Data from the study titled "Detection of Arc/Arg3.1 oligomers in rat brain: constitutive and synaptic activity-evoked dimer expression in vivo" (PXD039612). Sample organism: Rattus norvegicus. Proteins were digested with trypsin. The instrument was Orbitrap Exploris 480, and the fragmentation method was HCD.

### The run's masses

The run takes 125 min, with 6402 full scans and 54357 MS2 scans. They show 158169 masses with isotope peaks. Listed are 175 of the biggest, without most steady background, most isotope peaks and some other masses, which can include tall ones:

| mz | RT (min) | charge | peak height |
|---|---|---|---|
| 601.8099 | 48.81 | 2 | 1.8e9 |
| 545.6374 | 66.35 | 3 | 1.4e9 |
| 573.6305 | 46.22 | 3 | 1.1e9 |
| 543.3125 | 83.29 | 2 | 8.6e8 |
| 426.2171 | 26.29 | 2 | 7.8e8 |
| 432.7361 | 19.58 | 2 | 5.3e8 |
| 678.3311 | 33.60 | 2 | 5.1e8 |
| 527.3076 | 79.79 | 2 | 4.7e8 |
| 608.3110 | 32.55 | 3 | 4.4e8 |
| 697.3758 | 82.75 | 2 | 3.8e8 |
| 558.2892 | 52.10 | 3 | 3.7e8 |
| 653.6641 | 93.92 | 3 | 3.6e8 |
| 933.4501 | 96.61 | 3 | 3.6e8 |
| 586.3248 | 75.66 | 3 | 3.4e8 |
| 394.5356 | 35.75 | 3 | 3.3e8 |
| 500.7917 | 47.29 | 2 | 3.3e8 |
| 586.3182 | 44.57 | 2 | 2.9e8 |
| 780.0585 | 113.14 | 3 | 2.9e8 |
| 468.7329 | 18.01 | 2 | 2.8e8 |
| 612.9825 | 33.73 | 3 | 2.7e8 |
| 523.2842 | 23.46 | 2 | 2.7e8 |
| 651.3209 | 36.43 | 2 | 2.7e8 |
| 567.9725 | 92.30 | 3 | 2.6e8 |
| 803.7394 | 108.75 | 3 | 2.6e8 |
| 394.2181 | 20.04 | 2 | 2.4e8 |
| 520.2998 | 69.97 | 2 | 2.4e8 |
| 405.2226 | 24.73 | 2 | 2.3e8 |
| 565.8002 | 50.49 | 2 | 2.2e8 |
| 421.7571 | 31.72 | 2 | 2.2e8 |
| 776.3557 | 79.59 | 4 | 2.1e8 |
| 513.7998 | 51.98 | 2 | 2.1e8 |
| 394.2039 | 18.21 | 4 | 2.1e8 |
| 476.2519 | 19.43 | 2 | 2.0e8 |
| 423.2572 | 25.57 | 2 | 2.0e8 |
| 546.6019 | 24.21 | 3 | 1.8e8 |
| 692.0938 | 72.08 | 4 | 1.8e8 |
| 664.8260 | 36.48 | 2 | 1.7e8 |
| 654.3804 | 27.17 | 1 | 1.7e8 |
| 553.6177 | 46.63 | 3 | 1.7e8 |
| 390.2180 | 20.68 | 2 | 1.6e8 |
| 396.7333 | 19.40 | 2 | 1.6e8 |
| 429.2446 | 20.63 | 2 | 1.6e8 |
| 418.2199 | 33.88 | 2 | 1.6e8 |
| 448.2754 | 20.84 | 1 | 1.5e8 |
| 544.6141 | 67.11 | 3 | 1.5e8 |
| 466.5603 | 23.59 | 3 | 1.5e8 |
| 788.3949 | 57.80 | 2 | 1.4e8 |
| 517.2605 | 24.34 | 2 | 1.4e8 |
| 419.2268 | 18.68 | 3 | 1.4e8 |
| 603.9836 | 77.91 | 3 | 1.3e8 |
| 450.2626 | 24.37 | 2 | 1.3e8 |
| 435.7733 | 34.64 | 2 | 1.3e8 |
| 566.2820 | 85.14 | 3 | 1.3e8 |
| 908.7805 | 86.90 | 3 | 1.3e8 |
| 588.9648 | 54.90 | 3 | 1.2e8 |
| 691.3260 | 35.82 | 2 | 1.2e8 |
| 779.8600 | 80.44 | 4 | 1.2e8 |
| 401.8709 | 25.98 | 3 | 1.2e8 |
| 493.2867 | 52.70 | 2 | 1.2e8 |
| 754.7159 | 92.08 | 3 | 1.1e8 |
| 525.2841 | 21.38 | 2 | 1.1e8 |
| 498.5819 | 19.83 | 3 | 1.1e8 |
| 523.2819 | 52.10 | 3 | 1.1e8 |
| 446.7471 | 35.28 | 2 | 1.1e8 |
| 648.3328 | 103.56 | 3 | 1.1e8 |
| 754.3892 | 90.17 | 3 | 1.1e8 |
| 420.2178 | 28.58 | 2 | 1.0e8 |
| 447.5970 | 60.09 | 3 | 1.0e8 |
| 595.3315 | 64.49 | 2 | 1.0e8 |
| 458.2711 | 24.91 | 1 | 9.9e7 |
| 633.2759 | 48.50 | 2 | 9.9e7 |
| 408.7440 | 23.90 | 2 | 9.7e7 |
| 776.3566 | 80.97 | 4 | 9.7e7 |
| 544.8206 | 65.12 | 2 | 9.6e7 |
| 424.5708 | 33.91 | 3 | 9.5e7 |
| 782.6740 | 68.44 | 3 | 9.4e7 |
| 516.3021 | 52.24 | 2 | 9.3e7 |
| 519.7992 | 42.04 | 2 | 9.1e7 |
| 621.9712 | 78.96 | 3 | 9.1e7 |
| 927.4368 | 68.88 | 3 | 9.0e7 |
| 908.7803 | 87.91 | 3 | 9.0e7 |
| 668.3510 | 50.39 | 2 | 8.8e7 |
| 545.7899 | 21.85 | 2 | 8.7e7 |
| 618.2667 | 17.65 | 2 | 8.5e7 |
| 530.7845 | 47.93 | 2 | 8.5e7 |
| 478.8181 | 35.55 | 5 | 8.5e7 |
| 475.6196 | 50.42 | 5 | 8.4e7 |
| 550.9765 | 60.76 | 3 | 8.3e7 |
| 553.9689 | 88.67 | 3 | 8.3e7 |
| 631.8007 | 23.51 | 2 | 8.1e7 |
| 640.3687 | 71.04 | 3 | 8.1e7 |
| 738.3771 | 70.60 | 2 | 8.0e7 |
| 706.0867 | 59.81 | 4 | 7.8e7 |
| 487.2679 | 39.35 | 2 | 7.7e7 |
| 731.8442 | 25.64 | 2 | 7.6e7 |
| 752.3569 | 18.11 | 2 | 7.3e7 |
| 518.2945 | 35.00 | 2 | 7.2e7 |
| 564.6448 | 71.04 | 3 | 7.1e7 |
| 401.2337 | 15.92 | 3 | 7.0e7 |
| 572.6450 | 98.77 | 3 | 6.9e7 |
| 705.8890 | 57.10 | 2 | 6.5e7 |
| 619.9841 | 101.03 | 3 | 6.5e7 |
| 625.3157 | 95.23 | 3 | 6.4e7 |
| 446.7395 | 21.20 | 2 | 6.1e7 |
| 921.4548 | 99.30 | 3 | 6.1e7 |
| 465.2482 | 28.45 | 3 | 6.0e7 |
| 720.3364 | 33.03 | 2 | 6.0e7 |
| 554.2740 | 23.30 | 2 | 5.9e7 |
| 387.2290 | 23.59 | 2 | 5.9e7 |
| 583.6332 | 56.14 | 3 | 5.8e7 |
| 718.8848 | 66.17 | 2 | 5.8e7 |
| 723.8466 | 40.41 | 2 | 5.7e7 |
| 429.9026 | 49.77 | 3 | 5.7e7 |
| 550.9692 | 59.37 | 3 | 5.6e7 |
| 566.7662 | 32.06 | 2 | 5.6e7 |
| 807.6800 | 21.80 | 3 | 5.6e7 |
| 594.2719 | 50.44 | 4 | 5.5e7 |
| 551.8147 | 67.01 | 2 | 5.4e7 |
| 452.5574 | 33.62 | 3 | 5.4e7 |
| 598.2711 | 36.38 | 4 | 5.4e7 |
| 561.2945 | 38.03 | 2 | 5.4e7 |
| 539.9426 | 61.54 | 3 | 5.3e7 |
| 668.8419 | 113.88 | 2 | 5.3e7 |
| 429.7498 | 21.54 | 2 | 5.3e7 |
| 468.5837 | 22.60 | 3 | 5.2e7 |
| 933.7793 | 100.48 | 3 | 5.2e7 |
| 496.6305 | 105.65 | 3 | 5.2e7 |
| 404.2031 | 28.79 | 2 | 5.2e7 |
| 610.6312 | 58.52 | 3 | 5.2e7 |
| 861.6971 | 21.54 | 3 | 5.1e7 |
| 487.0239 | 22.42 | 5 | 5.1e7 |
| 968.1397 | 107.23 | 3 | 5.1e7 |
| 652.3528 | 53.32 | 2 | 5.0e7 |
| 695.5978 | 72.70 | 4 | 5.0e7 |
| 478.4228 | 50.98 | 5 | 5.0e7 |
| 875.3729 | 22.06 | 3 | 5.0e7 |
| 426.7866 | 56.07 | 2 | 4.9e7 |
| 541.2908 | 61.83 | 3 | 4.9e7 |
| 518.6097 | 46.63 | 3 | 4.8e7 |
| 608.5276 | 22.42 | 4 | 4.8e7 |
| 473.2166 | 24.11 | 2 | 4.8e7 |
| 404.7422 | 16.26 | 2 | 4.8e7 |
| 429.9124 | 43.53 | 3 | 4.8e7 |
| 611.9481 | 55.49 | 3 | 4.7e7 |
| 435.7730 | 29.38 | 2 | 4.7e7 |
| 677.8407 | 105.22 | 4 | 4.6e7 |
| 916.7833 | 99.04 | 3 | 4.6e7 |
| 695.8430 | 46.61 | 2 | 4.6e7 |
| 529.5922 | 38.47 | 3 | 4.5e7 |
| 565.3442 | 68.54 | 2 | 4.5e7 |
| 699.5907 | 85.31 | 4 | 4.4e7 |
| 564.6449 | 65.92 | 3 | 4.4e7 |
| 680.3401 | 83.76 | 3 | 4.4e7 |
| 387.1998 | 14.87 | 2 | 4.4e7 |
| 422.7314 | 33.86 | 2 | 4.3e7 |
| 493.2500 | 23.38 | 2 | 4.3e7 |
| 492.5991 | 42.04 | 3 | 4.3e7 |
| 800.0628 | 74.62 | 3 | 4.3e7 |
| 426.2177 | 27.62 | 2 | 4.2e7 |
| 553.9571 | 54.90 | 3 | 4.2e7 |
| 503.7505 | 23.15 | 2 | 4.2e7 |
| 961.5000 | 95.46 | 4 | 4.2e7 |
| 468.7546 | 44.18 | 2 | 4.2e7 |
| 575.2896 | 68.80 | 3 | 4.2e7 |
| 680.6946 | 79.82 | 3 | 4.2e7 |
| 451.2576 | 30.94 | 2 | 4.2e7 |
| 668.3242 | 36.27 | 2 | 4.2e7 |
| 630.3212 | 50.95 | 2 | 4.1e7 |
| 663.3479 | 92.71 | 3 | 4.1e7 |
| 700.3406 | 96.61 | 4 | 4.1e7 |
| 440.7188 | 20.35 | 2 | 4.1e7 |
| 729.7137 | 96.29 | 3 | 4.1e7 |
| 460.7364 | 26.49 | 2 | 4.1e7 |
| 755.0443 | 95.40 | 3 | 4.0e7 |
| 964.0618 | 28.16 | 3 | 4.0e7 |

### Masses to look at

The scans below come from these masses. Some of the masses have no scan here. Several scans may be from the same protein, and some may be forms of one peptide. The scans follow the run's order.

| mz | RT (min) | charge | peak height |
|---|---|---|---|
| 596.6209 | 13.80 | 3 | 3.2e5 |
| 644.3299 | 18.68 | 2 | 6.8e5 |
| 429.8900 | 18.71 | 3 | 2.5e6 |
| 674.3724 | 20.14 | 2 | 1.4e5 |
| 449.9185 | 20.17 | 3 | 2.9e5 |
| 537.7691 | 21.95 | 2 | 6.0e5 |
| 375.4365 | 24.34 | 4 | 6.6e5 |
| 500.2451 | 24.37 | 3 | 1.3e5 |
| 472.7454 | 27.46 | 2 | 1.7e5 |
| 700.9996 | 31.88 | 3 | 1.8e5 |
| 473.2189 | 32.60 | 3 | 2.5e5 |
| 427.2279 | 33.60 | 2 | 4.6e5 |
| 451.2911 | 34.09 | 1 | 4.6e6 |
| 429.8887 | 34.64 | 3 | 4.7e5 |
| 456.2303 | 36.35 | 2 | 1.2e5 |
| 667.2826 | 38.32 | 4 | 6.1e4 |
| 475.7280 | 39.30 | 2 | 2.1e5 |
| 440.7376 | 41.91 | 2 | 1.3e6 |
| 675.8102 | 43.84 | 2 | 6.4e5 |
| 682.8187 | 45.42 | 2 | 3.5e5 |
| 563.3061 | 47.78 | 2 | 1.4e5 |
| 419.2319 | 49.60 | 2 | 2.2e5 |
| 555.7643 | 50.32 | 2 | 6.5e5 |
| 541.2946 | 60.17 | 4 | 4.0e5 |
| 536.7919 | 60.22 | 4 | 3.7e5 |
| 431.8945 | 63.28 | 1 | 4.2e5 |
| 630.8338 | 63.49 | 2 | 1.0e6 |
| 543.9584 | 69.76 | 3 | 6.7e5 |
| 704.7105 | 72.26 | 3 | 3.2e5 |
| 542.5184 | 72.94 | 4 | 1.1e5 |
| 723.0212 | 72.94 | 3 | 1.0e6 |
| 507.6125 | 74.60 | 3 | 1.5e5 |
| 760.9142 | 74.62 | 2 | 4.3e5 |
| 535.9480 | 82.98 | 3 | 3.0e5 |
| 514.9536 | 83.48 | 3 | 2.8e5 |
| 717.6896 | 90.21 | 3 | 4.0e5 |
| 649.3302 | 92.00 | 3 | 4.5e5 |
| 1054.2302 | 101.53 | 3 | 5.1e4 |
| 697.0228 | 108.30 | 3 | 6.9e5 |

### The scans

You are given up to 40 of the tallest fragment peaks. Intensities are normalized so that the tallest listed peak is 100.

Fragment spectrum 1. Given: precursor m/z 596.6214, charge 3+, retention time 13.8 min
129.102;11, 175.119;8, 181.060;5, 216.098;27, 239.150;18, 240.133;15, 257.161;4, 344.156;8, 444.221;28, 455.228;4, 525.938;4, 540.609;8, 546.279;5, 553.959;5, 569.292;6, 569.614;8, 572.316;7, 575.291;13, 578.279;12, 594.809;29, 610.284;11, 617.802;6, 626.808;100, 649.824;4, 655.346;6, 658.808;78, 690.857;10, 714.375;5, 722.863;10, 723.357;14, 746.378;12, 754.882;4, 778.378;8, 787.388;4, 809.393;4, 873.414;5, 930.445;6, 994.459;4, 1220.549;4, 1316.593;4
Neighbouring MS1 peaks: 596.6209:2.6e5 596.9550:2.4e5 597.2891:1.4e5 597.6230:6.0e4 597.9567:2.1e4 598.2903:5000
Fragment annotation:
175.12  y1
216.10  b2
344.16  b3
444.22  y4
455.23  b4-NH3
572.32  y5
575.29  precursor-CH4SO+++
578.28  y11-CH4SO++
610.28  y11++
626.81  y12-CH4SO++
658.81  y12++
690.86  y13-CH4SO++
722.86  y13++
778.38  y14-NH3++
930.45  y9-CH4SO
Sequence: SQQKPPQGM[Oxidation]AM[Oxidation]KPGDR
ID confidence: almost certain
Other contenders: none in contention

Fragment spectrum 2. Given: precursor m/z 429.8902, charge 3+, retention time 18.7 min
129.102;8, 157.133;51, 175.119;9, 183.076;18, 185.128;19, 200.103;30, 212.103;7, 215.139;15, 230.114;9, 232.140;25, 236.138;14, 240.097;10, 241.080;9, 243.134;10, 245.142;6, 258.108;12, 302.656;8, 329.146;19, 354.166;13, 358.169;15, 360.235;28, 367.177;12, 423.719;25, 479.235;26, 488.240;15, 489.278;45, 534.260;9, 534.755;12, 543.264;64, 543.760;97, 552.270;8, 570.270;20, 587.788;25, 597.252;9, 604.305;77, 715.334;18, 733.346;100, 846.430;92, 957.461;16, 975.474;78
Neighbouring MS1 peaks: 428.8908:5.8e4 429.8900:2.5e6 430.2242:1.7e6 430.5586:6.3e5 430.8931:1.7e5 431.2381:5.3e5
Fragment annotation:
157.13  a2
175.12  y1
185.13  b2
200.10  int. AQ
215.14  int. EL-CO
230.11  int. QE-CO
232.14  y2
236.14  y4-H2O++
240.10  int. QE-H2O
243.13  int. EL
245.14  y4++
258.11  int. QE
302.66  y5++
329.15  int. AQE
358.17  y6-H2O++
360.24  y3
367.18  y6++
423.72  y7++
479.24  y8-H2O++
488.24  y8++
489.28  y4
543.26  y9-H2O++
543.76  y9-NH3++
552.27  y9++
587.79  y10++
604.31  y5
715.33  y6-H2O
733.35  y6
846.43  y7
957.46  y8-H2O
975.47  y8
Sequence: LAQELEDEKGR
ID confidence: almost certain
Other contenders: none in contention

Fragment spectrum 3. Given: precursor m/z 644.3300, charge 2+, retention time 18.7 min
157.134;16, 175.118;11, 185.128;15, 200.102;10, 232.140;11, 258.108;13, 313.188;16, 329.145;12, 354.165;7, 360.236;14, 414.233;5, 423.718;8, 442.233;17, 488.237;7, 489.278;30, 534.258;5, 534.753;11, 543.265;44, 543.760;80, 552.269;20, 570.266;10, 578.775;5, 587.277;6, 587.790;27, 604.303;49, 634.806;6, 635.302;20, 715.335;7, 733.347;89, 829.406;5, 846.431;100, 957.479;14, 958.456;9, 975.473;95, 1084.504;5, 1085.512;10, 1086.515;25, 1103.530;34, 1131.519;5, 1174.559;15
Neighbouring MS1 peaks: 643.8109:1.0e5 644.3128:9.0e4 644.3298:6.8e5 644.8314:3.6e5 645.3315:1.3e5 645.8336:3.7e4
The same neutral mass as scan 2, in a different charge state and at about the same time. Recurring here: that scan's y5, y6, y7, y7++, y8, y8++, y9++ and y10++.
Fragment annotation:
157.13  a2
175.12  y1
185.13  b2
200.10  int. AQ
232.14  y2
258.11  int. QE
313.19  b3
329.15  int. AQE
360.24  y3
414.23  a4
423.72  y7++
442.23  b4
488.24  y8++
489.28  y4
543.27  y9-H2O++
543.76  y9-NH3++
552.27  y9++
587.28  y5-NH3
587.79  y10++
604.30  y5
715.34  y6-H2O
733.35  y6
829.41  y7-NH3
846.43  y7
975.47  y8
1085.51  y9-H2O
1103.53  y9
1174.56  y10
Sequence: LAQELEDEKGR
ID confidence: almost certain
Other contenders: none in contention

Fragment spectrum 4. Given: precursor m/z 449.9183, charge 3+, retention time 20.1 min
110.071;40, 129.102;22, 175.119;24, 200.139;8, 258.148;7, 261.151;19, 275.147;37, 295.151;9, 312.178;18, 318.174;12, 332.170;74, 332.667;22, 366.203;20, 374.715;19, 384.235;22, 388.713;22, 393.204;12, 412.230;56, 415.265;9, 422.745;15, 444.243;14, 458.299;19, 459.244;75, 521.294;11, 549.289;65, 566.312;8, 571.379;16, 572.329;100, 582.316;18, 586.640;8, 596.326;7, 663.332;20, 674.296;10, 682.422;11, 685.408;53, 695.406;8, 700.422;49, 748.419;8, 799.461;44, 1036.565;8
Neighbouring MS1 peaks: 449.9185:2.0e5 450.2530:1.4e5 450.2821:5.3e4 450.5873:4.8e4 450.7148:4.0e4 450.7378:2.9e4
Fragment annotation:
110.07  imm. H
175.12  y1
275.15  b5++
295.15  y2-NH3
312.18  y2
332.17  b6++
384.24  a4
388.71  b7++
412.23  b4
444.24  precursor-NH3+++
459.24  y3
521.29  a5
549.29  b5
572.33  y4
596.33  y10++
663.33  b6
685.41  y5
799.46  y6
1036.57  b9
Sequence: RPSAHNLLFHR
ID confidence: almost certain
Other contenders: none in contention

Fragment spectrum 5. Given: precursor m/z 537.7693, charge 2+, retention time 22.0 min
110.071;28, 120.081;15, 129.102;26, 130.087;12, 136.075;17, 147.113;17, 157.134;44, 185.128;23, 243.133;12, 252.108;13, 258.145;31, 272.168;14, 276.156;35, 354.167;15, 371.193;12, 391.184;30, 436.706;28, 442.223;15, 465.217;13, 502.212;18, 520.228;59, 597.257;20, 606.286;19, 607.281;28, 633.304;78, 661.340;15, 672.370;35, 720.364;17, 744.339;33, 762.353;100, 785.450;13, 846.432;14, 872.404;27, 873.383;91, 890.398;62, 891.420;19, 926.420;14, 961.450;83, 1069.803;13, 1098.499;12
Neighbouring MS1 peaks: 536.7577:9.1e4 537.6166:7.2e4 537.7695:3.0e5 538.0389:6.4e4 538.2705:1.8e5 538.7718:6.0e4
Compared with scan 3, this peptide measures about 213.12 Da lighter. The peaks in common include that scan's b2 and b4. Shifted by that mass: scan 3's y3 to 147.11 (y1 here), y4 to 276.16 (y2 here), y5 to 391.18 (y3 here), y6 to 520.23 (y4 here), y7 to 633.30 (y5 here).
Fragment annotation:
129.10  y1-H2O
130.09  y1-NH3
147.11  y1
157.13  a2
185.13  b2
243.13  int. EL
258.15  y2-H2O
276.16  y2
371.19  int. QEL
391.18  y3
436.71  y7-H2O++
442.22  b4
502.21  y4-H2O
520.23  y4
633.30  y5
744.34  y6-H2O
762.35  y6
872.40  y7-H2O
873.38  y7-NH3
890.40  y7
961.45  y8
Sequence: LAQELEDEK
ID confidence: almost certain
Other contenders: none in contention

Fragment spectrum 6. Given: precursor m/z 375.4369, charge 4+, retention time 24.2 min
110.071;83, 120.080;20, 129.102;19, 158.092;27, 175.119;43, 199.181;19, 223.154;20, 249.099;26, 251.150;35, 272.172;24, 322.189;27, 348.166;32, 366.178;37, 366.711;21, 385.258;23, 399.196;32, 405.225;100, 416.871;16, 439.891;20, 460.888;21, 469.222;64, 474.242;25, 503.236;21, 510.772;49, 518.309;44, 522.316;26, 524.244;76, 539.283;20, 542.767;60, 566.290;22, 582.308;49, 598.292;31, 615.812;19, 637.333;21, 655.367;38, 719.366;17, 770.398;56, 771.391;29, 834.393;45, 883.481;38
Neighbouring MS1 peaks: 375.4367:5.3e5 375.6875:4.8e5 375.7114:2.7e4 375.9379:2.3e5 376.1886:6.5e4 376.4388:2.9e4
Fragment annotation:
110.07  imm. H
120.08  imm. F
158.09  y1-NH3
175.12  y1
322.19  y2
366.18  int. HLD
405.23  y3-CH4SO
469.22  y3
474.24  y7++
503.24  int. HLDH
510.77  y8-CH4SO++
518.31  y4-CH4SO
542.77  y8++
582.31  y4
598.29  y9-NH3++
655.37  y5-CH4SO
719.37  y5
770.40  y6-CH4SO
834.39  y6
883.48  y7-CH4SO
Sequence: TNAQHLDHIM[Oxidation]FR
ID confidence: almost certain
Other contenders: none in contention

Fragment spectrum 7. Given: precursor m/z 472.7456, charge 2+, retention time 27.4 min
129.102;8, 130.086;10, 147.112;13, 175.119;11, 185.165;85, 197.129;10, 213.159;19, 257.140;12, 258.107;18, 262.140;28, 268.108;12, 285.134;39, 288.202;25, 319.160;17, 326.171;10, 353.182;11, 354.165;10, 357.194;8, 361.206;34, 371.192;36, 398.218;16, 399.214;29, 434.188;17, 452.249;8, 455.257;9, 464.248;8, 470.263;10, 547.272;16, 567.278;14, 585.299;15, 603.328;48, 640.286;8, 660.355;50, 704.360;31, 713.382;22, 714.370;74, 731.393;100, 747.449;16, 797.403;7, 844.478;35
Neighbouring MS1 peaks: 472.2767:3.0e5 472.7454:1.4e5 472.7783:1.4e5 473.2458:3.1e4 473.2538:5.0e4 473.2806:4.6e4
Fragment annotation:
129.10  y1-H2O
130.09  y1-NH3
147.11  y1
257.14  a2
262.14  y2
285.13  b2
319.16  y3
398.22  b3
399.21  y7++
434.19  y4
547.27  y5
660.36  y6
Sequence: FHLIDGDK
ID confidence: almost certain
Other contenders: none in contention
Likely co-fragmented peptide: VIQEIVDK/2 at m/z 472.28, with b2 213.16, y3 361.21, b4 470.26, y6 731.39, y7 844.48

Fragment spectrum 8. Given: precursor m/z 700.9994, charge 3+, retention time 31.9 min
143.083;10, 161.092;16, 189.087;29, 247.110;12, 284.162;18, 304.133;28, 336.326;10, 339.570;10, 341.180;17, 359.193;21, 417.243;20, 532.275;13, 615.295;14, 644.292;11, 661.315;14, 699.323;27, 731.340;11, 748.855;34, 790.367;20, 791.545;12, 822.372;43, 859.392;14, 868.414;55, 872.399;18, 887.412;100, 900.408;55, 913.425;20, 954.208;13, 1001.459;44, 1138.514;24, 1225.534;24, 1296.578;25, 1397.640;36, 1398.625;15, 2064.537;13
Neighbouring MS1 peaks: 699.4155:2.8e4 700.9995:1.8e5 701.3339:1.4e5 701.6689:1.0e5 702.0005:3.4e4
Fragment annotation:
161.09  a2
189.09  b2
247.11  int. VM[Oxidation]
284.16  b3-H2O
304.13  int. GVM[Oxidation]
341.18  b4-H2O
359.19  b4
417.24  y4
532.28  y5
644.29  y6-NH3
661.32  y6
699.32  y13++
748.86  y14++
790.37  y7
822.37  y15++
868.41  y17-CH4SO++
887.41  y8
900.41  y17++
1001.46  y9
1138.51  y10
1225.53  y11
1296.58  y12
1397.64  y13
Sequence: STIGVM[Oxidation]VTASHNPEEDNGVK
ID confidence: almost certain
Other contenders: none in contention

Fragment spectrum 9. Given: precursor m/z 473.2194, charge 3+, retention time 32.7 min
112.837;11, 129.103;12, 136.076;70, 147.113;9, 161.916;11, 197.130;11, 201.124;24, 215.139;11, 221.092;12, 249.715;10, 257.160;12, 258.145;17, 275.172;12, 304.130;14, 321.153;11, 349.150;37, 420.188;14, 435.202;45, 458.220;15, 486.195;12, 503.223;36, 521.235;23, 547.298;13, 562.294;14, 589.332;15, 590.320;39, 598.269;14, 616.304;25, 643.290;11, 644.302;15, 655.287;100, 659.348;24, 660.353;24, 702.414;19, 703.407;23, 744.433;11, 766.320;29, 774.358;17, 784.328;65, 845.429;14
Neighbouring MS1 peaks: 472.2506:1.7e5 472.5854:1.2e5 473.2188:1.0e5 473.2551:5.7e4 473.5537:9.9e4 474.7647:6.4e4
Fragment annotation:
129.10  y1-H2O
136.08  imm. Y
147.11  y1
197.13  int. TI-H2O
215.14  int. TI
221.09  b2
257.16  y2-H2O
258.15  y2-NH3
275.17  y2
321.15  a3
349.15  b3
420.19  b4
435.20  y3
503.22  b5-H2O
521.24  b5
598.27  y4
616.30  b6-H2O
655.29  y5
766.32  y6-H2O
784.33  y6
Sequence: YGQATIEGYC[Carbamidomethyl]QK
ID confidence: almost certain
Other contenders: none in contention

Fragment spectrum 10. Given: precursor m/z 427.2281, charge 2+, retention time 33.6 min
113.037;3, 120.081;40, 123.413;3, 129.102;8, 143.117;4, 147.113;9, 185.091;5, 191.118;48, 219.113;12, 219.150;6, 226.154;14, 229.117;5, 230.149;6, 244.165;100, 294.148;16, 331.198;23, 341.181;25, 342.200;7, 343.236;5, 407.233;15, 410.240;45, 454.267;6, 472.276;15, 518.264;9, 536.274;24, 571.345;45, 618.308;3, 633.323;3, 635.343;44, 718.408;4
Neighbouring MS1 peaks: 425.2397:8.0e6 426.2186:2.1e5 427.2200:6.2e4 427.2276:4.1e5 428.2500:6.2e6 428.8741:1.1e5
Fragment annotation:
120.08  imm. F
129.10  y1-H2O
147.11  y1
191.12  a2
219.11  b2
230.15  y2-CH4SO
294.15  y2
342.20  int. VEL
343.24  y3-CH4SO
407.23  y3
472.28  y4-CH4SO
518.26  y4-H2O
536.27  y4
571.35  y5-CH4SO
635.34  y5
718.41  y6-CH4SO
Sequence: AFVELM[Oxidation]K
ID confidence: almost certain
Other contenders: none in contention

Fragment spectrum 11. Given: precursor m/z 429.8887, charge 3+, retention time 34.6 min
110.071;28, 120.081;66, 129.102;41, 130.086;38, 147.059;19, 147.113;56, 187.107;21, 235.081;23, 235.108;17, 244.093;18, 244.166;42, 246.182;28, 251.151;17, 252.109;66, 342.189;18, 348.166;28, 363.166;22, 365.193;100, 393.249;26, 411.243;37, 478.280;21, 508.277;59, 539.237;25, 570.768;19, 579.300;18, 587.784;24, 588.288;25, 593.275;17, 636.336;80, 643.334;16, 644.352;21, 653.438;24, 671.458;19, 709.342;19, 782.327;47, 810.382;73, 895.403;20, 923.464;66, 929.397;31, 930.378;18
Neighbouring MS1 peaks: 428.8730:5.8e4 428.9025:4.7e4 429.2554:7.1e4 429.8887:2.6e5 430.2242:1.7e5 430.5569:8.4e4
Fragment annotation:
110.07  imm. H
120.08  imm. F
129.10  y1-H2O
130.09  y1-NH3
147.11  y1
244.09  int. GAD
246.18  y2
251.15  int. HL
252.11  int. NH
348.17  b3-NH3
365.19  b3
393.25  y3
478.28  b4
508.28  y4
539.24  int. NHLC[Propionamide]
587.78  y10++
588.29  y10++ isotope
636.34  y6
709.34  b6
810.38  y7
895.40  b8
923.46  y8
Sequence: LNHLC[Propionamide]GADFVK
ID confidence: highly likely
Other contenders: none in contention

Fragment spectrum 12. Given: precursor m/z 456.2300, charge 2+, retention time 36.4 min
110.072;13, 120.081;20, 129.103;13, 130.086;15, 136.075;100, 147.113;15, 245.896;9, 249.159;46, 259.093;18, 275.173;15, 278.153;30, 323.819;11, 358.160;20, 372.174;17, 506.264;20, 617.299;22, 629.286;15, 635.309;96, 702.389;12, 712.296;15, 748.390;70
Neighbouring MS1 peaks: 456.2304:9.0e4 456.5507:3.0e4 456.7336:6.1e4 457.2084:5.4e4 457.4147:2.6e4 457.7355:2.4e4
Fragment annotation:
129.10  y1-H2O
130.09  y1-NH3
136.08  imm. Y
147.11  y1
249.16  a2
259.09  int. EE
278.15  y2
358.16  int. EEV
372.17  int. LEE
506.26  y4
617.30  y5-H2O
635.31  y5
748.39  y6
Sequence: YLEEVMK
ID confidence: highly likely
Other contenders: none in contention

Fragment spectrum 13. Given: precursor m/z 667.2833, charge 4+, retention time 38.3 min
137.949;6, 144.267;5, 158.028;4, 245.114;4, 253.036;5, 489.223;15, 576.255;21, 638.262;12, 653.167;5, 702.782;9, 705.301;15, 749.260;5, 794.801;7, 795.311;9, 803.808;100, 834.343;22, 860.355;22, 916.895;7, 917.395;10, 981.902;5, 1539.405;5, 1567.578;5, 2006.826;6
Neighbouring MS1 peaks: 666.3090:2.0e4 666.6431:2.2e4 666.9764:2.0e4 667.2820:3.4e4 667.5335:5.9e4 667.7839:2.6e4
Fragment annotation:
245.11  y4++
489.22  y4
576.26  y5
638.26  b10++
702.78  b11++
705.30  y6
794.80  b13-H2O++
803.81  b13++
834.34  y7
860.36  b14++
916.90  b15++
917.40  b15++ isotope
Sequence: EREREDESEDESDILEESPC[Carbamidomethyl]GR
ID confidence: highly likely
Other contenders: none in contention

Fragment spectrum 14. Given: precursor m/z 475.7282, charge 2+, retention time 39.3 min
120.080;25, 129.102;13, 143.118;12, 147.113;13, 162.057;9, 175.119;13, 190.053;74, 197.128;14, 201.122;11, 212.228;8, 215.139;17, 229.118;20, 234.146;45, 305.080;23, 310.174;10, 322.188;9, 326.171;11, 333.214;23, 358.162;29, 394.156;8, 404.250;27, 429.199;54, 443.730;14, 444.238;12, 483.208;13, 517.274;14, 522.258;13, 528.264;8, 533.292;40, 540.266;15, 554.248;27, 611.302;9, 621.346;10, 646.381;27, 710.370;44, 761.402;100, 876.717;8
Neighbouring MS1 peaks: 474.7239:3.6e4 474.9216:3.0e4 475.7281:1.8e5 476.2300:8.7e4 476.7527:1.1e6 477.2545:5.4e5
Fragment annotation:
129.10  y1-H2O
147.11  y1
162.06  a1
190.05  b1
201.12  int. DL-CO
229.12  int. DL
234.15  y2
305.08  b2
333.21  y3
358.16  int. DLE
404.25  y4
429.20  int. DLEA
443.73  precursor-CH4SO++
483.21  b4-CH4SO
533.29  y5
554.25  b5-CH4SO
646.38  y6
761.40  y7
Sequence: [Acetyl]-M[Oxidation]DLEAVSK
ID confidence: almost certain
Other contenders: none in contention

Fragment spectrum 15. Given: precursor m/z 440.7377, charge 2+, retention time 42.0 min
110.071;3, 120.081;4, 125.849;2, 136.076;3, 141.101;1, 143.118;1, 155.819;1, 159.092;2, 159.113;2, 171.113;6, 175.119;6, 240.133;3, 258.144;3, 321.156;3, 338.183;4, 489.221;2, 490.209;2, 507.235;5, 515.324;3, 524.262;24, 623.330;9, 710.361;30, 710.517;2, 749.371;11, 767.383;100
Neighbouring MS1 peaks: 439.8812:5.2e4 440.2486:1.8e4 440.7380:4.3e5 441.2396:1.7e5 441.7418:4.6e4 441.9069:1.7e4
Fragment annotation:
136.08  imm. Y
143.12  a2
159.09  imm. W
171.11  b2
175.12  y1
240.13  b3-H2O
258.14  b3
321.16  y2-NH3
338.18  y2
507.24  y3-NH3
524.26  y3
623.33  y4
710.36  y5
749.37  y6-H2O
767.38  y6
Sequence: IGSVWYR
ID confidence: almost certain
Other contenders: none in contention

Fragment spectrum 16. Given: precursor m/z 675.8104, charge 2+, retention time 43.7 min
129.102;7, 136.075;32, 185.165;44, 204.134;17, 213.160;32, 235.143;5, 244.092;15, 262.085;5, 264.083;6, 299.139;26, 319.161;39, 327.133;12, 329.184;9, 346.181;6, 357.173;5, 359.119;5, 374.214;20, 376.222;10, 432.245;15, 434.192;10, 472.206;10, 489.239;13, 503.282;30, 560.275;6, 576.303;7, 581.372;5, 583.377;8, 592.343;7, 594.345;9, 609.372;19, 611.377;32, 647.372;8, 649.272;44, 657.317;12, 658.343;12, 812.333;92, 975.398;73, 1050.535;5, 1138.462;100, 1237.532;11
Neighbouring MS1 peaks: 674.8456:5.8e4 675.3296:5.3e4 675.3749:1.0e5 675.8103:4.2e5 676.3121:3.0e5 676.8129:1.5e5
Fragment annotation:
136.08  imm. Y
185.17  a2
213.16  b2
299.14  int. YY-CO
327.13  int. YY
374.21  y4
376.22  b3
489.24  y5
649.27  y6
812.33  y7
975.40  y8
1138.46  y9
1237.53  y10
Sequence: IVYYYC[Carbamidomethyl]DAAGR
ID confidence: almost certain
Other contenders: none in contention

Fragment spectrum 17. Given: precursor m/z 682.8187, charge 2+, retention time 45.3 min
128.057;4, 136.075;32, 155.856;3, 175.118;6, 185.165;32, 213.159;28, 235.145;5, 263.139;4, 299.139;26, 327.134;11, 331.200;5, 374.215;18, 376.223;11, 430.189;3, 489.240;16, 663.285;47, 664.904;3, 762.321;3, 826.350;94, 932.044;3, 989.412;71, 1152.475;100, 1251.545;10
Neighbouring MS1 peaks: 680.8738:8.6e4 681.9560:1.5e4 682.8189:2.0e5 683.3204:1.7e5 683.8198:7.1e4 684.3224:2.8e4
Relative to scan 16, this peptide measures about 14.02 Da heavier. Recurring here: that scan's b2, b3, y4 and y5. Shifted by that mass: scan 16's y6 to 663.29, y7 to 826.35, y8 to 989.41, y9 to 1152.48, y10 to 1251.55.
Fragment annotation:
136.08  imm. Y
175.12  y1
185.17  a2
213.16  b2
235.15  int. VY-CO
263.14  int. VY
299.14  int. YY-CO
327.13  int. YY
374.22  y4
376.22  b3
489.24  y5
663.29  y6
826.35  y7
989.41  y8
1152.48  y9
1251.55  y10
Sequence: IVYYYC[Propionamide]DAAGR
ID confidence: highly likely
Other contenders: none in contention

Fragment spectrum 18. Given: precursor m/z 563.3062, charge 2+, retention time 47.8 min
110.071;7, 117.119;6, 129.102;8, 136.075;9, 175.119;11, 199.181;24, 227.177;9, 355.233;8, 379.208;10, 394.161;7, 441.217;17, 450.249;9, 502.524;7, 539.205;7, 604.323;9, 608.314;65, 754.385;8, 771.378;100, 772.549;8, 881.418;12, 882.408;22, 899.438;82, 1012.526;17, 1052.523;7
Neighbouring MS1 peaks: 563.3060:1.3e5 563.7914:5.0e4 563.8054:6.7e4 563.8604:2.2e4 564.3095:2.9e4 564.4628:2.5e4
Fragment annotation:
136.08  imm. Y
175.12  y1
199.18  a2
227.18  b2
355.23  b3
379.21  y3
441.22  y8-H2O++
450.25  y4
608.31  y6
771.38  y7
881.42  y8-H2O
882.41  y8-NH3
899.44  y8
1012.53  y9
Sequence: ILQYGTAGFR
ID confidence: almost certain
Other contenders: none in contention

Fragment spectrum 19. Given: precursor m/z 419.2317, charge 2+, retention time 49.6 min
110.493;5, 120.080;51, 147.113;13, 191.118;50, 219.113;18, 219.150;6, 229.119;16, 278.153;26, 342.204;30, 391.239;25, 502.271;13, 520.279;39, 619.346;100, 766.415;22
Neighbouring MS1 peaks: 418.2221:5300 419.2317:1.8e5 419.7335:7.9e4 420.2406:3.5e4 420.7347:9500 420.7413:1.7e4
Relative to scan 10, the neutral mass is about 15.99 Da lighter. The peaks in common include that scan's b2 and y1. Shifted by that mass: scan 10's y2 to 278.15, y3 to 391.24, y4 to 520.28, y5 to 619.35.
Fragment annotation:
120.08  imm. F
147.11  y1
191.12  a2
219.11  b2
229.12  int. VE
278.15  y2
342.20  int. VEL
391.24  y3
502.27  y4-H2O
520.28  y4
619.35  y5
766.42  y6
Sequence: AFVELMK
ID confidence: almost certain
Other contenders: none in contention

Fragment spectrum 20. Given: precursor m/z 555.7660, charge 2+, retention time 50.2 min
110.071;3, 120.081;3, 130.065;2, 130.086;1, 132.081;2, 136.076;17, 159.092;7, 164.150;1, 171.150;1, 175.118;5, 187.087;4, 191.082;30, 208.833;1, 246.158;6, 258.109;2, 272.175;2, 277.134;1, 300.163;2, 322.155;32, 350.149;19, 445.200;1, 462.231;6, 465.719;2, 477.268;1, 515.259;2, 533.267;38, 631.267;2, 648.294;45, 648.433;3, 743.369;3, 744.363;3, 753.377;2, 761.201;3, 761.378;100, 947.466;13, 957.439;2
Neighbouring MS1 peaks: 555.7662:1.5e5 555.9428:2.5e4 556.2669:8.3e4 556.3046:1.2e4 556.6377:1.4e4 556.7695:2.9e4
Fragment annotation:
136.08  imm. Y
159.09  imm. W
175.12  y1
246.16  y2
322.16  a2
350.15  b2
445.20  y4-NH3
462.23  y4
465.72  y8-NH3++
515.26  y5-H2O
533.27  y5
631.27  y6-NH3
648.29  y6
743.37  y7-H2O
761.38  y7
947.47  y8
Sequence: YWLDASEAR
ID confidence: almost certain
Other contenders: none in contention

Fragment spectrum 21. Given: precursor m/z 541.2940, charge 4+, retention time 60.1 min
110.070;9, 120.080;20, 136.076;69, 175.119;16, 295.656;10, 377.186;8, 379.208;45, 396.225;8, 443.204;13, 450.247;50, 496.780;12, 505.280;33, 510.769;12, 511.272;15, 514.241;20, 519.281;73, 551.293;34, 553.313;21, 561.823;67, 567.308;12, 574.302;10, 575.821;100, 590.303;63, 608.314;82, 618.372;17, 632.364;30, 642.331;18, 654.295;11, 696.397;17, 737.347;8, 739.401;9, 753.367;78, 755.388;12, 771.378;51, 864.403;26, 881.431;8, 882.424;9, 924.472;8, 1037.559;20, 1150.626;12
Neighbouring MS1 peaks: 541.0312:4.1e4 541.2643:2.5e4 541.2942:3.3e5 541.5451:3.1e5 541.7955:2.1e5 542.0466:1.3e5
Relative to scan 18, this peptide measures about 1036.55 Da heavier. Shared peaks include scan 18's y1, y3, y4, y6 and y7.
Fragment annotation:
110.07  imm. H
120.08  imm. F
136.08  imm. Y
175.12  y1
295.66  y6-H2O++
377.19  y7-H2O++
379.21  y3
396.23  int. PQGL
443.20  b4
450.25  y4
510.77  b10-NH3++
511.27  b10-NH3++ isotope
514.24  b5
519.28  b10++
551.29  y5
567.31  b11-NH3++
575.82  b11++
590.30  y6-H2O
608.31  y6
632.36  b12++
642.33  b6
696.40  b13++
753.37  y7-H2O
771.38  y7
881.43  y8-H2O
924.47  b9
1037.56  b10
1150.63  b11
Sequence: SAFHAKPQGLILQYGTAGFR
ID confidence: almost certain
Other contenders: none in contention

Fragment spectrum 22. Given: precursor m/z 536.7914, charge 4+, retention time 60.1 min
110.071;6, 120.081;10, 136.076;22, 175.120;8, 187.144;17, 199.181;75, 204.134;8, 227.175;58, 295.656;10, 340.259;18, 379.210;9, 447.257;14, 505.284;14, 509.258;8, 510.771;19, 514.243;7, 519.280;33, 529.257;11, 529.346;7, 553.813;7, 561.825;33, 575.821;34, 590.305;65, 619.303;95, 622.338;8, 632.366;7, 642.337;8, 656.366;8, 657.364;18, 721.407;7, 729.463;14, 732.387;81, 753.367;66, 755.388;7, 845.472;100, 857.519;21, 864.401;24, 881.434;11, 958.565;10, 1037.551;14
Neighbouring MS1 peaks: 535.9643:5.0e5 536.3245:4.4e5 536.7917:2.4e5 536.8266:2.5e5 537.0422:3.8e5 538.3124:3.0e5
Fragment annotation:
110.07  imm. H
120.08  imm. F
136.08  imm. Y
175.12  y1
295.66  y6++
340.26  int. LIL
379.21  y3
510.77  b10-NH3++
514.24  b5
519.28  b10++
575.82  b11++
590.31  y6
632.37  b12++
642.34  b6
753.37  y7
864.40  y8-NH3
881.43  y8
1037.55  b10
Sequence: SAFHAKPQGLILQYGT[Dehydrated]AGFR
ID confidence: about even
Other contenders: none in contention

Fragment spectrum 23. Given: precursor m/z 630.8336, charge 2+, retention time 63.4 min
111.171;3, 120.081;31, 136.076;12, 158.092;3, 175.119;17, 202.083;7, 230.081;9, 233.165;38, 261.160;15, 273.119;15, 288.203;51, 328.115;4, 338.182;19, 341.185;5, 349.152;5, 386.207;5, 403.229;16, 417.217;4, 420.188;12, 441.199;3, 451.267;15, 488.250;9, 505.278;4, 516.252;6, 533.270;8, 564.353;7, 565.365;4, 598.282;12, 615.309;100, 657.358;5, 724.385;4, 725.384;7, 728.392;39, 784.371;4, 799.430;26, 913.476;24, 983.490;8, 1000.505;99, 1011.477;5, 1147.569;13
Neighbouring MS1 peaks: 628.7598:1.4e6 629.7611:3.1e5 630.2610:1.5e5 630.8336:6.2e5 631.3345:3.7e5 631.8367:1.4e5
Fragment annotation:
120.08  imm. F
158.09  y1-NH3
175.12  y1
202.08  int. SN
233.17  a2
261.16  b2
273.12  int. SNA
288.20  y2
328.12  int. PDD
349.15  int. FSN
386.21  y3-NH3
403.23  y3
420.19  int. FSNA
441.20  int. LPDD
505.28  a5
533.27  b5
598.28  y5-NH3
615.31  y5
728.39  y6
799.43  y7
913.48  y8
1000.51  y9
1147.57  y10
Sequence: IFSNALPDDLR
ID confidence: almost certain
Other contenders: none in contention

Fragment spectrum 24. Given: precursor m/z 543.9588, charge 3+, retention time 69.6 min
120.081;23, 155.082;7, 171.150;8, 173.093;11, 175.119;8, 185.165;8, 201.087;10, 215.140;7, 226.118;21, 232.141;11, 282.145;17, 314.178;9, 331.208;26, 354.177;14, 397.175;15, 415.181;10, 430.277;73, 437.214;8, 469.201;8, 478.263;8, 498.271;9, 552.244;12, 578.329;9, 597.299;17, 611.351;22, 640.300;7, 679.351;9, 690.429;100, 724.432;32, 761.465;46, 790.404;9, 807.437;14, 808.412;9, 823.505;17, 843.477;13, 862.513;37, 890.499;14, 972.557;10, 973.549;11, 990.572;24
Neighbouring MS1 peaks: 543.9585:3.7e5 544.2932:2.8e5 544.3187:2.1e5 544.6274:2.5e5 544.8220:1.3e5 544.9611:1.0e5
Fragment annotation:
120.08  imm. F
173.09  a2
175.12  y1
201.09  b2
226.12  int. PQ
232.14  y2
282.15  b3-H2O
331.21  y3
354.18  int. PQQ
397.18  b4-H2O
415.18  b4
430.28  y4
469.20  int. DPQQ
690.43  y6
761.47  y7
862.51  y8
972.56  y9-H2O
973.55  y9-NH3
990.57  y9
Sequence: EAVDPQQTAFIVVGR
ID confidence: almost certain
Other contenders: none in contention

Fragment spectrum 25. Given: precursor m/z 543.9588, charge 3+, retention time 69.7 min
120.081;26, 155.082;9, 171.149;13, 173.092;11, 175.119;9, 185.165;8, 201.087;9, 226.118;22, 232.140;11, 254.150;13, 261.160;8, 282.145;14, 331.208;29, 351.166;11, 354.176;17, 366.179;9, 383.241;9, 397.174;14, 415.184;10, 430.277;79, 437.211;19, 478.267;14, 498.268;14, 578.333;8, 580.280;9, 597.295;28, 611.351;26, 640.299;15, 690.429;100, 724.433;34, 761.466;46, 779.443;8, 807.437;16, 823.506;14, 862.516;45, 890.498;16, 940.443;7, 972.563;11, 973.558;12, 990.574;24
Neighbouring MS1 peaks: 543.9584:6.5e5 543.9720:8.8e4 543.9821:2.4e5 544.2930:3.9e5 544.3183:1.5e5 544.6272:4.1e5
Same precursor as scan 24 and at about the same time. The peaks in common include that scan's y1, y2, y3, y4, y6, y7, y8 and y9.
Fragment annotation:
120.08  imm. F
173.09  a2
175.12  y1
201.09  b2
226.12  int. PQ
232.14  y2
261.16  int. FI
282.15  b3-H2O
331.21  y3
354.18  int. PQQ
397.17  b4-H2O
415.18  b4
430.28  y4
640.30  b6
690.43  y6
761.47  y7
862.52  y8
940.44  b9
972.56  y9-H2O
973.56  y9-H2O isotope
990.57  y9
Sequence: EAVDPQQTAFIVVGR
ID confidence: almost certain
Other contenders: none in contention

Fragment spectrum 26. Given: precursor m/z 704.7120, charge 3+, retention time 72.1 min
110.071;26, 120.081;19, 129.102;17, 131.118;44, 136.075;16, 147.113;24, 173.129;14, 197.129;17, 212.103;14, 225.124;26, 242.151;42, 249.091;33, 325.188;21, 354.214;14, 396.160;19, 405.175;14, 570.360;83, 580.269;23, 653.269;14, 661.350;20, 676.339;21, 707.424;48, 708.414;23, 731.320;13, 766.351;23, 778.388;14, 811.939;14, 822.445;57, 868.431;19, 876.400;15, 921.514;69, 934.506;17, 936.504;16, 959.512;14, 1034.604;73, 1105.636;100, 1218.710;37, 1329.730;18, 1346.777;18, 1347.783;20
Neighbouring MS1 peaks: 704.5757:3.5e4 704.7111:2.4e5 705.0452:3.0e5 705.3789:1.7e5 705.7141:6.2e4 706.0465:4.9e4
Fragment annotation:
110.07  imm. H
120.08  imm. F
129.10  y1-H2O
147.11  y1
212.10  int. PN
225.12  b2-NH3
242.15  b2
249.09  int. TM[Oxidation]
325.19  b3-H2O
354.21  y6++
396.16  int. TM[Oxidation]F
405.18  int. FEQ
570.36  y5
707.42  y6
766.35  b6
811.94  y14++
822.45  y7
868.43  b15-H2O++
876.40  b7-H2O
921.51  y8
1034.60  y9
1105.64  y10
1218.71  y11
1346.78  y12
1347.78  y12 isotope
Sequence: IQTM[Oxidation]FEQLALVDHPNIVK
ID confidence: almost certain
Other contenders: none in contention

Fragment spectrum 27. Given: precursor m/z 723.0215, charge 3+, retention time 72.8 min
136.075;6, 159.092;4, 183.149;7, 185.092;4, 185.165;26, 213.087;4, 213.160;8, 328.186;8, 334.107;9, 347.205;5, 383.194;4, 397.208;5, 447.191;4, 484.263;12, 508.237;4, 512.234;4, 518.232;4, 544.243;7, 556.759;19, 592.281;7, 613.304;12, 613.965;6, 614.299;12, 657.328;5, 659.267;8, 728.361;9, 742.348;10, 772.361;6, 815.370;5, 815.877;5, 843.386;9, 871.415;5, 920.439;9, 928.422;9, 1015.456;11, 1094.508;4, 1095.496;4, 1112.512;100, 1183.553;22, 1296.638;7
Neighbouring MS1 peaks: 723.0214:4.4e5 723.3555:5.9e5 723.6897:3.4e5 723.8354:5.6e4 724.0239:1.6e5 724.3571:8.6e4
Fragment annotation:
159.09  imm. W
185.09  int. PS
185.17  a2
213.09  int. DP
213.16  b2
328.19  b3
334.11  int. GEM[Oxidation]
347.21  y3
383.19  int. DPLG
397.21  int. PLGE
447.19  int. LGEM[Oxidation]
484.26  y4
508.24  y8++
544.24  int. PLGEM[Oxidation]
556.76  y9++
592.28  y10++
613.30  y5
613.97  y16+++
614.30  y16+++ isotope
657.33  int. PLGEM[Oxidation]L
742.35  y6
815.37  y14++
815.88  y14++ isotope
871.42  b8
920.44  y16++
928.42  y7
1015.46  y8
1094.51  y9-H2O
1095.50  y9-NH3
1112.51  y9
1183.55  y10
1296.64  y11
Sequence: LVDPLGEM[Oxidation]LAPSWEEHATR
ID confidence: almost certain
Other contenders: none in contention

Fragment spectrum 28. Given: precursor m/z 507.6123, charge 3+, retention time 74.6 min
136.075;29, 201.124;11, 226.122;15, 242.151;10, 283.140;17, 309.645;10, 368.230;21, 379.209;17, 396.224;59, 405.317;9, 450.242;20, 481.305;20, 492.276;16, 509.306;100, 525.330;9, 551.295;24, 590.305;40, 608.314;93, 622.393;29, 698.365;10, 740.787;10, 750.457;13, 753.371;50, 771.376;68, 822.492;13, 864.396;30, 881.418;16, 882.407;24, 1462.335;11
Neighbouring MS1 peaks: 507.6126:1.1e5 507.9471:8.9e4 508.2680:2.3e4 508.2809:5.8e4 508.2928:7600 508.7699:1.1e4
Compared with scan 18, the neutral mass is about 395.22 Da heavier. The peaks in common include scan 18's y3, y4, y6 and y7. Moved by the same mass: scan 18's b2 to 622.39 (b6 here), b3 to 750.46 (b7 here).
Fragment annotation:
136.08  imm. Y
226.12  b2
242.15  int. LQ
283.14  b3
368.23  a4
379.21  y3
396.22  b4
450.24  y4
492.28  b5-NH3
509.31  b5
551.30  y5
590.31  y6-H2O
608.31  y6
622.39  b6
750.46  b7
753.37  y7-H2O
771.38  y7
881.42  y8-H2O
882.41  y8-NH3
Sequence: PQGLILQYGTAGFR
ID confidence: almost certain
Other contenders: none in contention

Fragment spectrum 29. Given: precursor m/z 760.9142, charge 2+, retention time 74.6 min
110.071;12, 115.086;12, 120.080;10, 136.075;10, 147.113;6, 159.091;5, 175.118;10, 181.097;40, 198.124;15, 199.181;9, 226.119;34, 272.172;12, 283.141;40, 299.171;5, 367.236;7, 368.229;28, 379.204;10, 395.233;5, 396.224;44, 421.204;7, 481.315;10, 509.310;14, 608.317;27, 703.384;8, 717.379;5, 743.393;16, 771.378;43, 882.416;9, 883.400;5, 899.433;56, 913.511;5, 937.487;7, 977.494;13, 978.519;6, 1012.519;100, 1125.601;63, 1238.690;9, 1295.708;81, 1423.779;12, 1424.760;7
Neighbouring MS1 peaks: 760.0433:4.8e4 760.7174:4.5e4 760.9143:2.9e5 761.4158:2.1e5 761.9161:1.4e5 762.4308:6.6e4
The same neutral mass as scan 28, at another charge and at about the same time. The peaks in common include that scan's b2, b3, b4, b5, y3, y6 and y7.
Fragment annotation:
120.08  imm. F
136.08  imm. Y
175.12  y1
198.12  a2
226.12  b2
283.14  b3
299.17  int. QGL
368.23  a4
379.20  y3
396.22  b4
481.32  a5
509.31  b5
608.32  y6
703.38  y13-H2O++
771.38  y7
882.42  y8-NH3
899.43  y8
913.51  b8
1012.52  y9
1125.60  y10
1238.69  y11
1295.71  y12
1423.78  y13
Sequence: PQGLILQYGTAGFR
ID confidence: almost certain
Other contenders: none in contention

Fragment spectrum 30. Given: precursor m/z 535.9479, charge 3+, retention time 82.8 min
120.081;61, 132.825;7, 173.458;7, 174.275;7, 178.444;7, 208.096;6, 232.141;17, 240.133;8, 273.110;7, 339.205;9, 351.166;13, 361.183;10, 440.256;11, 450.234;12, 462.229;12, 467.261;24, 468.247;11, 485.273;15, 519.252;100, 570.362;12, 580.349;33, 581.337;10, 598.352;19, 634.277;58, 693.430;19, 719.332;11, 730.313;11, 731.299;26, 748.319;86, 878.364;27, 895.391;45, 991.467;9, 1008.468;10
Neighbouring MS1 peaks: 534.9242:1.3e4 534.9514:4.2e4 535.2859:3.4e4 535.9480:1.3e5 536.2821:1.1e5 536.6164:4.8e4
Fragment annotation:
120.08  imm. F
232.14  y2
361.18  y3
462.23  y4
467.26  b5-H2O
468.25  b5-NH3
485.27  b5
519.25  y5
570.36  a6
580.35  b6-H2O
581.34  b6-NH3
598.35  b6
634.28  y6
693.43  b7-H2O
730.31  y7-H2O
731.30  y7-NH3
748.32  y7
878.36  y8-NH3
895.39  y8
1008.47  y9
Sequence: QGLSVLLFNDGTEGR
ID confidence: almost certain
Other contenders: none in contention

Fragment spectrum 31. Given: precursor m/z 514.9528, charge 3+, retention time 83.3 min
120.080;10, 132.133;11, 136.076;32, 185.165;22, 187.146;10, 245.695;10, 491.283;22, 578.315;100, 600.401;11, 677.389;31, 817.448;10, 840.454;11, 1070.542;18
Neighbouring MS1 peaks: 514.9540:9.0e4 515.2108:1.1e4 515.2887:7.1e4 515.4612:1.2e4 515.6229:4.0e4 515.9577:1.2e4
Fragment annotation:
120.08  imm. F
136.08  imm. Y
185.17  a2
491.28  y5
578.32  y6
677.39  y7
840.45  y8
1070.54  y10
Sequence: VIFITEYVSSGSLK
ID confidence: highly likely
Other contenders: none in contention

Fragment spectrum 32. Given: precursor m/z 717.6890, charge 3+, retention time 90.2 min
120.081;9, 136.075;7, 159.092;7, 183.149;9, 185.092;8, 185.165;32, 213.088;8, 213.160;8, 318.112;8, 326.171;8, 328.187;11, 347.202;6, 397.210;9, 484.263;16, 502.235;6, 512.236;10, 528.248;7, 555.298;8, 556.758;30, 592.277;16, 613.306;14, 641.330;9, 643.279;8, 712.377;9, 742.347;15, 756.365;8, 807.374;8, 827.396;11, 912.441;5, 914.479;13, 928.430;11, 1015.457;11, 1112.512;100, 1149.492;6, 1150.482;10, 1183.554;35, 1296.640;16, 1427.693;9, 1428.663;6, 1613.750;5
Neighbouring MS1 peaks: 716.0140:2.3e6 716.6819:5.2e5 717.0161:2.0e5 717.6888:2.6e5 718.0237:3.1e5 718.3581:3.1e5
Compared with scan 27, this peptide measures about 16.00 Da lighter. The peaks in common include scan 27's y6, y7, y8, y9, y9++, y10, y10++ and y11. Shifted by that mass, divided by the ion's charge: that scan's y14++ to 807.37, y16++ to 912.44.
Fragment annotation:
159.09  imm. W
185.09  int. PS
185.17  a2
213.09  int. DP
213.16  b2
318.11  int. GEM
326.17  int. DPL
328.19  b3
347.20  y3
397.21  int. PLGE
484.26  y4
528.25  int. PLGEM
556.76  y9++
592.28  y10++
613.31  y5
641.33  int. PLGEML
742.35  y6
807.37  y14++
912.44  y16++
928.43  y7
1015.46  y8
1112.51  y9
1183.55  y10
1296.64  y11
1427.69  y12
1613.75  y14
Sequence: LVDPLGEMLAPSWEEHATR
ID confidence: almost certain
Other contenders: none in contention

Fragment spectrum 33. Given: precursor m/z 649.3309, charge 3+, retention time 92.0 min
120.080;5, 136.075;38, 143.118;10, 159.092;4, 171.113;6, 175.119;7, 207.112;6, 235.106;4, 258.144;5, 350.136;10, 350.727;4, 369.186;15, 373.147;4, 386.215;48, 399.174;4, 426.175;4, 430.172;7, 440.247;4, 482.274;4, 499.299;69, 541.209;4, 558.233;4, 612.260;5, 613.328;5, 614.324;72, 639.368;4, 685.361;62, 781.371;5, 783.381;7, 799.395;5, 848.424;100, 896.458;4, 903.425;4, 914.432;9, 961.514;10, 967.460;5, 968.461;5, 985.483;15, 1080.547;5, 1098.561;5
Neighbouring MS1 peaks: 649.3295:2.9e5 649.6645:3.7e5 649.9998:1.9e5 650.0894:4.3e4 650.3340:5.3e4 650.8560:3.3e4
Fragment annotation:
136.08  imm. Y
143.12  a2
159.09  imm. W
171.11  b2
175.12  y1
207.11  int. YA-CO
235.11  int. YA
258.14  b3
350.14  int. YAD
369.19  y3-NH3
386.22  y3
430.17  int. QWD
482.27  y4-NH3
499.30  y4
558.23  int. QQWD
613.33  b6
614.32  y5
685.36  y6
848.42  y7
914.43  b8
961.51  y8
967.46  b9-H2O
968.46  b9-NH3
985.48  b9
1080.55  b10-H2O
1098.56  b10
Sequence: GLSVQQWDAIYADLPNR
ID confidence: almost certain
Other contenders: none in contention

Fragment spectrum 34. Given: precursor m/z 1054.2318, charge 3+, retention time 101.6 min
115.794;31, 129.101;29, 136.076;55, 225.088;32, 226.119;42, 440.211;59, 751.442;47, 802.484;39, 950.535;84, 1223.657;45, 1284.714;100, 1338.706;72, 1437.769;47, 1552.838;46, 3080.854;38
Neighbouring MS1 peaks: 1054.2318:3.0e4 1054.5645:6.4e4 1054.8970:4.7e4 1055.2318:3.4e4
Fragment annotation:
129.10  y1-H2O
136.08  imm. Y
226.12  int. QP
751.44  y7
802.48  b7
950.54  y9
1223.66  y12
1284.71  b12
1338.71  y13
1437.77  y14
Sequence: KYLLGVQPAWGAPGAVDVDSSVAQYTGGIIK
ID confidence: about even
Other contenders: none in contention

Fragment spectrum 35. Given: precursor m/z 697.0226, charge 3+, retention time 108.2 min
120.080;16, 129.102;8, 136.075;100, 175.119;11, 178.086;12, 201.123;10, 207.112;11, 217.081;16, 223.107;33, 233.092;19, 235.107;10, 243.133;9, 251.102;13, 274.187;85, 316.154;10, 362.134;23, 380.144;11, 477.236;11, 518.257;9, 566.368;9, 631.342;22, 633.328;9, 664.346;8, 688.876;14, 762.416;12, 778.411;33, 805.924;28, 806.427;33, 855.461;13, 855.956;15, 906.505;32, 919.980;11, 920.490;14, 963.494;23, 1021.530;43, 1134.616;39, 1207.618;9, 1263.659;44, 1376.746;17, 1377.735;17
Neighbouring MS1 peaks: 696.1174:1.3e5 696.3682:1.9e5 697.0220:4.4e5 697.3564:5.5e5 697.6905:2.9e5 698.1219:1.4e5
Fragment annotation:
120.08  imm. F
136.08  imm. Y
175.12  y1
207.11  int. SF-CO
217.08  int. SE
223.11  a2
233.09  b2-H2O
235.11  int. SF
243.13  int. LE
251.10  b2
274.19  y2
362.13  b3-H2O
380.14  b3
477.24  int. SFLE
518.26  y4
631.34  y5
688.88  y11++
762.42  y12++
778.41  y6
805.92  y13++
806.43  y13++ isotope
855.46  y14++
855.96  y14++ isotope
906.51  y7
919.98  y15++
920.49  y15++ isotope
963.49  y16++
1021.53  y8
1134.62  y9
1263.66  y10
1376.75  y11
Sequence: YSEVSFLELDKFLEDVR
ID confidence: almost certain
Other contenders: none in contention

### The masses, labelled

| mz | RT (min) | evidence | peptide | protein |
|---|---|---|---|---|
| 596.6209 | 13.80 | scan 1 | SQQKPPQGM[Oxidation]AM[Oxidation]KPGDR | Pgm3 |
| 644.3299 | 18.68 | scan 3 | LAQELEDEKGR | Pgm3 |
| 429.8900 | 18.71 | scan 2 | LAQELEDEKGR | Pgm3 |
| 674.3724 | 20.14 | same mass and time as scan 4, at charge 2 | RPSAHNLLFHR | Nrbp2 |
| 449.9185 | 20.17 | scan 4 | RPSAHNLLFHR | Nrbp2 |
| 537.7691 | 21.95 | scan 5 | LAQELEDEK | Pgm3 |
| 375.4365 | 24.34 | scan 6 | TNAQHLDHIM[Oxidation]FR | Pgm3 |
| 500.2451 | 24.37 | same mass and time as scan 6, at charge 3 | TNAQHLDHIM[Oxidation]FR | Pgm3 |
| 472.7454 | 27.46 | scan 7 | FHLIDGDK | Pgm3 |
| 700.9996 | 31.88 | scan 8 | STIGVM[Oxidation]VTASHNPEEDNGVK | Pgm3 |
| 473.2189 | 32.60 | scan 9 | YGQATIEGYC[Carbamidomethyl]QK | Pgm3 |
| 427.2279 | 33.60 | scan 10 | AFVELM[Oxidation]K | Pgm3 |
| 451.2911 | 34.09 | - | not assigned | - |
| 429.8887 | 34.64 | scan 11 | LNHLC[Propionamide]GADFVK | Pgm3 |
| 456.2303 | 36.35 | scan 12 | YLEEVMK | Pgm3 |
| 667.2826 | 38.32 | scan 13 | EREREDESEDESDILEESPC[Carbamidomethyl]GR | Nrbp2 |
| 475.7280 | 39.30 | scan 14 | [Acetyl]-M[Oxidation]DLEAVSK | Pgm3 |
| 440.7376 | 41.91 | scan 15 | IGSVWYR | Nrbp2 |
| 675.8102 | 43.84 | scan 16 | IVYYYC[Carbamidomethyl]DAAGR | Pgm3 |
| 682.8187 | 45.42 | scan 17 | IVYYYC[Propionamide]DAAGR | Pgm3 |
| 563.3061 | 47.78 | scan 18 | ILQYGTAGFR | Pgm3 |
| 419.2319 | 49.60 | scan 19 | AFVELMK | Pgm3 |
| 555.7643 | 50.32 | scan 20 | YWLDASEAR | Nrbp2 |
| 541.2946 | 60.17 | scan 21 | SAFHAKPQGLILQYGTAGFR | Pgm3 |
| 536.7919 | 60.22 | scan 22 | SAFHAKPQGLILQYGT[Dehydrated]AGFR (only a guess) | Pgm3, if the peptide is right |
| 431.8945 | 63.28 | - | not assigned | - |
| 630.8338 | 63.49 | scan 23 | IFSNALPDDLR | Nrbp2 |
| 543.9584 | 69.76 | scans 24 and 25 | EAVDPQQTAFIVVGR | Pgm3 |
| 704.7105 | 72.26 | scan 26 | IQTM[Oxidation]FEQLALVDHPNIVK | Nrbp2 |
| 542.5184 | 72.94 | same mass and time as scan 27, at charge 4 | LVDPLGEM[Oxidation]LAPSWEEHATR | Pgm3 |
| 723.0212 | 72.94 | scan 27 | LVDPLGEM[Oxidation]LAPSWEEHATR | Pgm3 |
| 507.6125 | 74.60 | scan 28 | PQGLILQYGTAGFR | Pgm3 |
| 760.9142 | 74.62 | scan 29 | PQGLILQYGTAGFR | Pgm3 |
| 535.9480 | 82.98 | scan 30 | QGLSVLLFNDGTEGR | Pgm3 |
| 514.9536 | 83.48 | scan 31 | VIFITEYVSSGSLK | Nrbp2 |
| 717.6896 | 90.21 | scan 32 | LVDPLGEMLAPSWEEHATR | Pgm3 |
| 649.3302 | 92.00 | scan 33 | GLSVQQWDAIYADLPNR | Pgm3 |
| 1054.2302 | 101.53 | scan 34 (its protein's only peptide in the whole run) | KYLLGVQPAWGAPGAVDVDSSVAQYTGGIIK (uncertain) | Pmpca, if the peptide is right (rests on one peptide) |
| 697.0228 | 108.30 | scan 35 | YSEVSFLELDKFLEDVR | Nrbp2 |

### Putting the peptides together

- Scans 1, 2, 3, 5, 6, 7, 8, 9, 10, 11, 12, 14, 16, 17, 18, 19, 21, 24, 25, 27, 28, 29, 30, 32 and 33: 19 peptides of Phosphoacetylglucosamine mutase (Pgm3, A6I1U8). These scans cover residues 1-8, 10-41, 55-93, 113-127, 175-186, 190-196, 230-271, 282-300, 337-343, 390-400 and 434-450 of its 552 residues. Scan 22 may belong here too.
- Scans 4, 13, 15, 20, 23, 26, 31 and 35: 8 peptides of Nuclear receptor-binding protein 2 (Nrbp2, A6HS58). These scans cover residues 13-34, 85-102, 106-114, 117-130, 189-206, 292-302 and 358-374 of its 499 residues.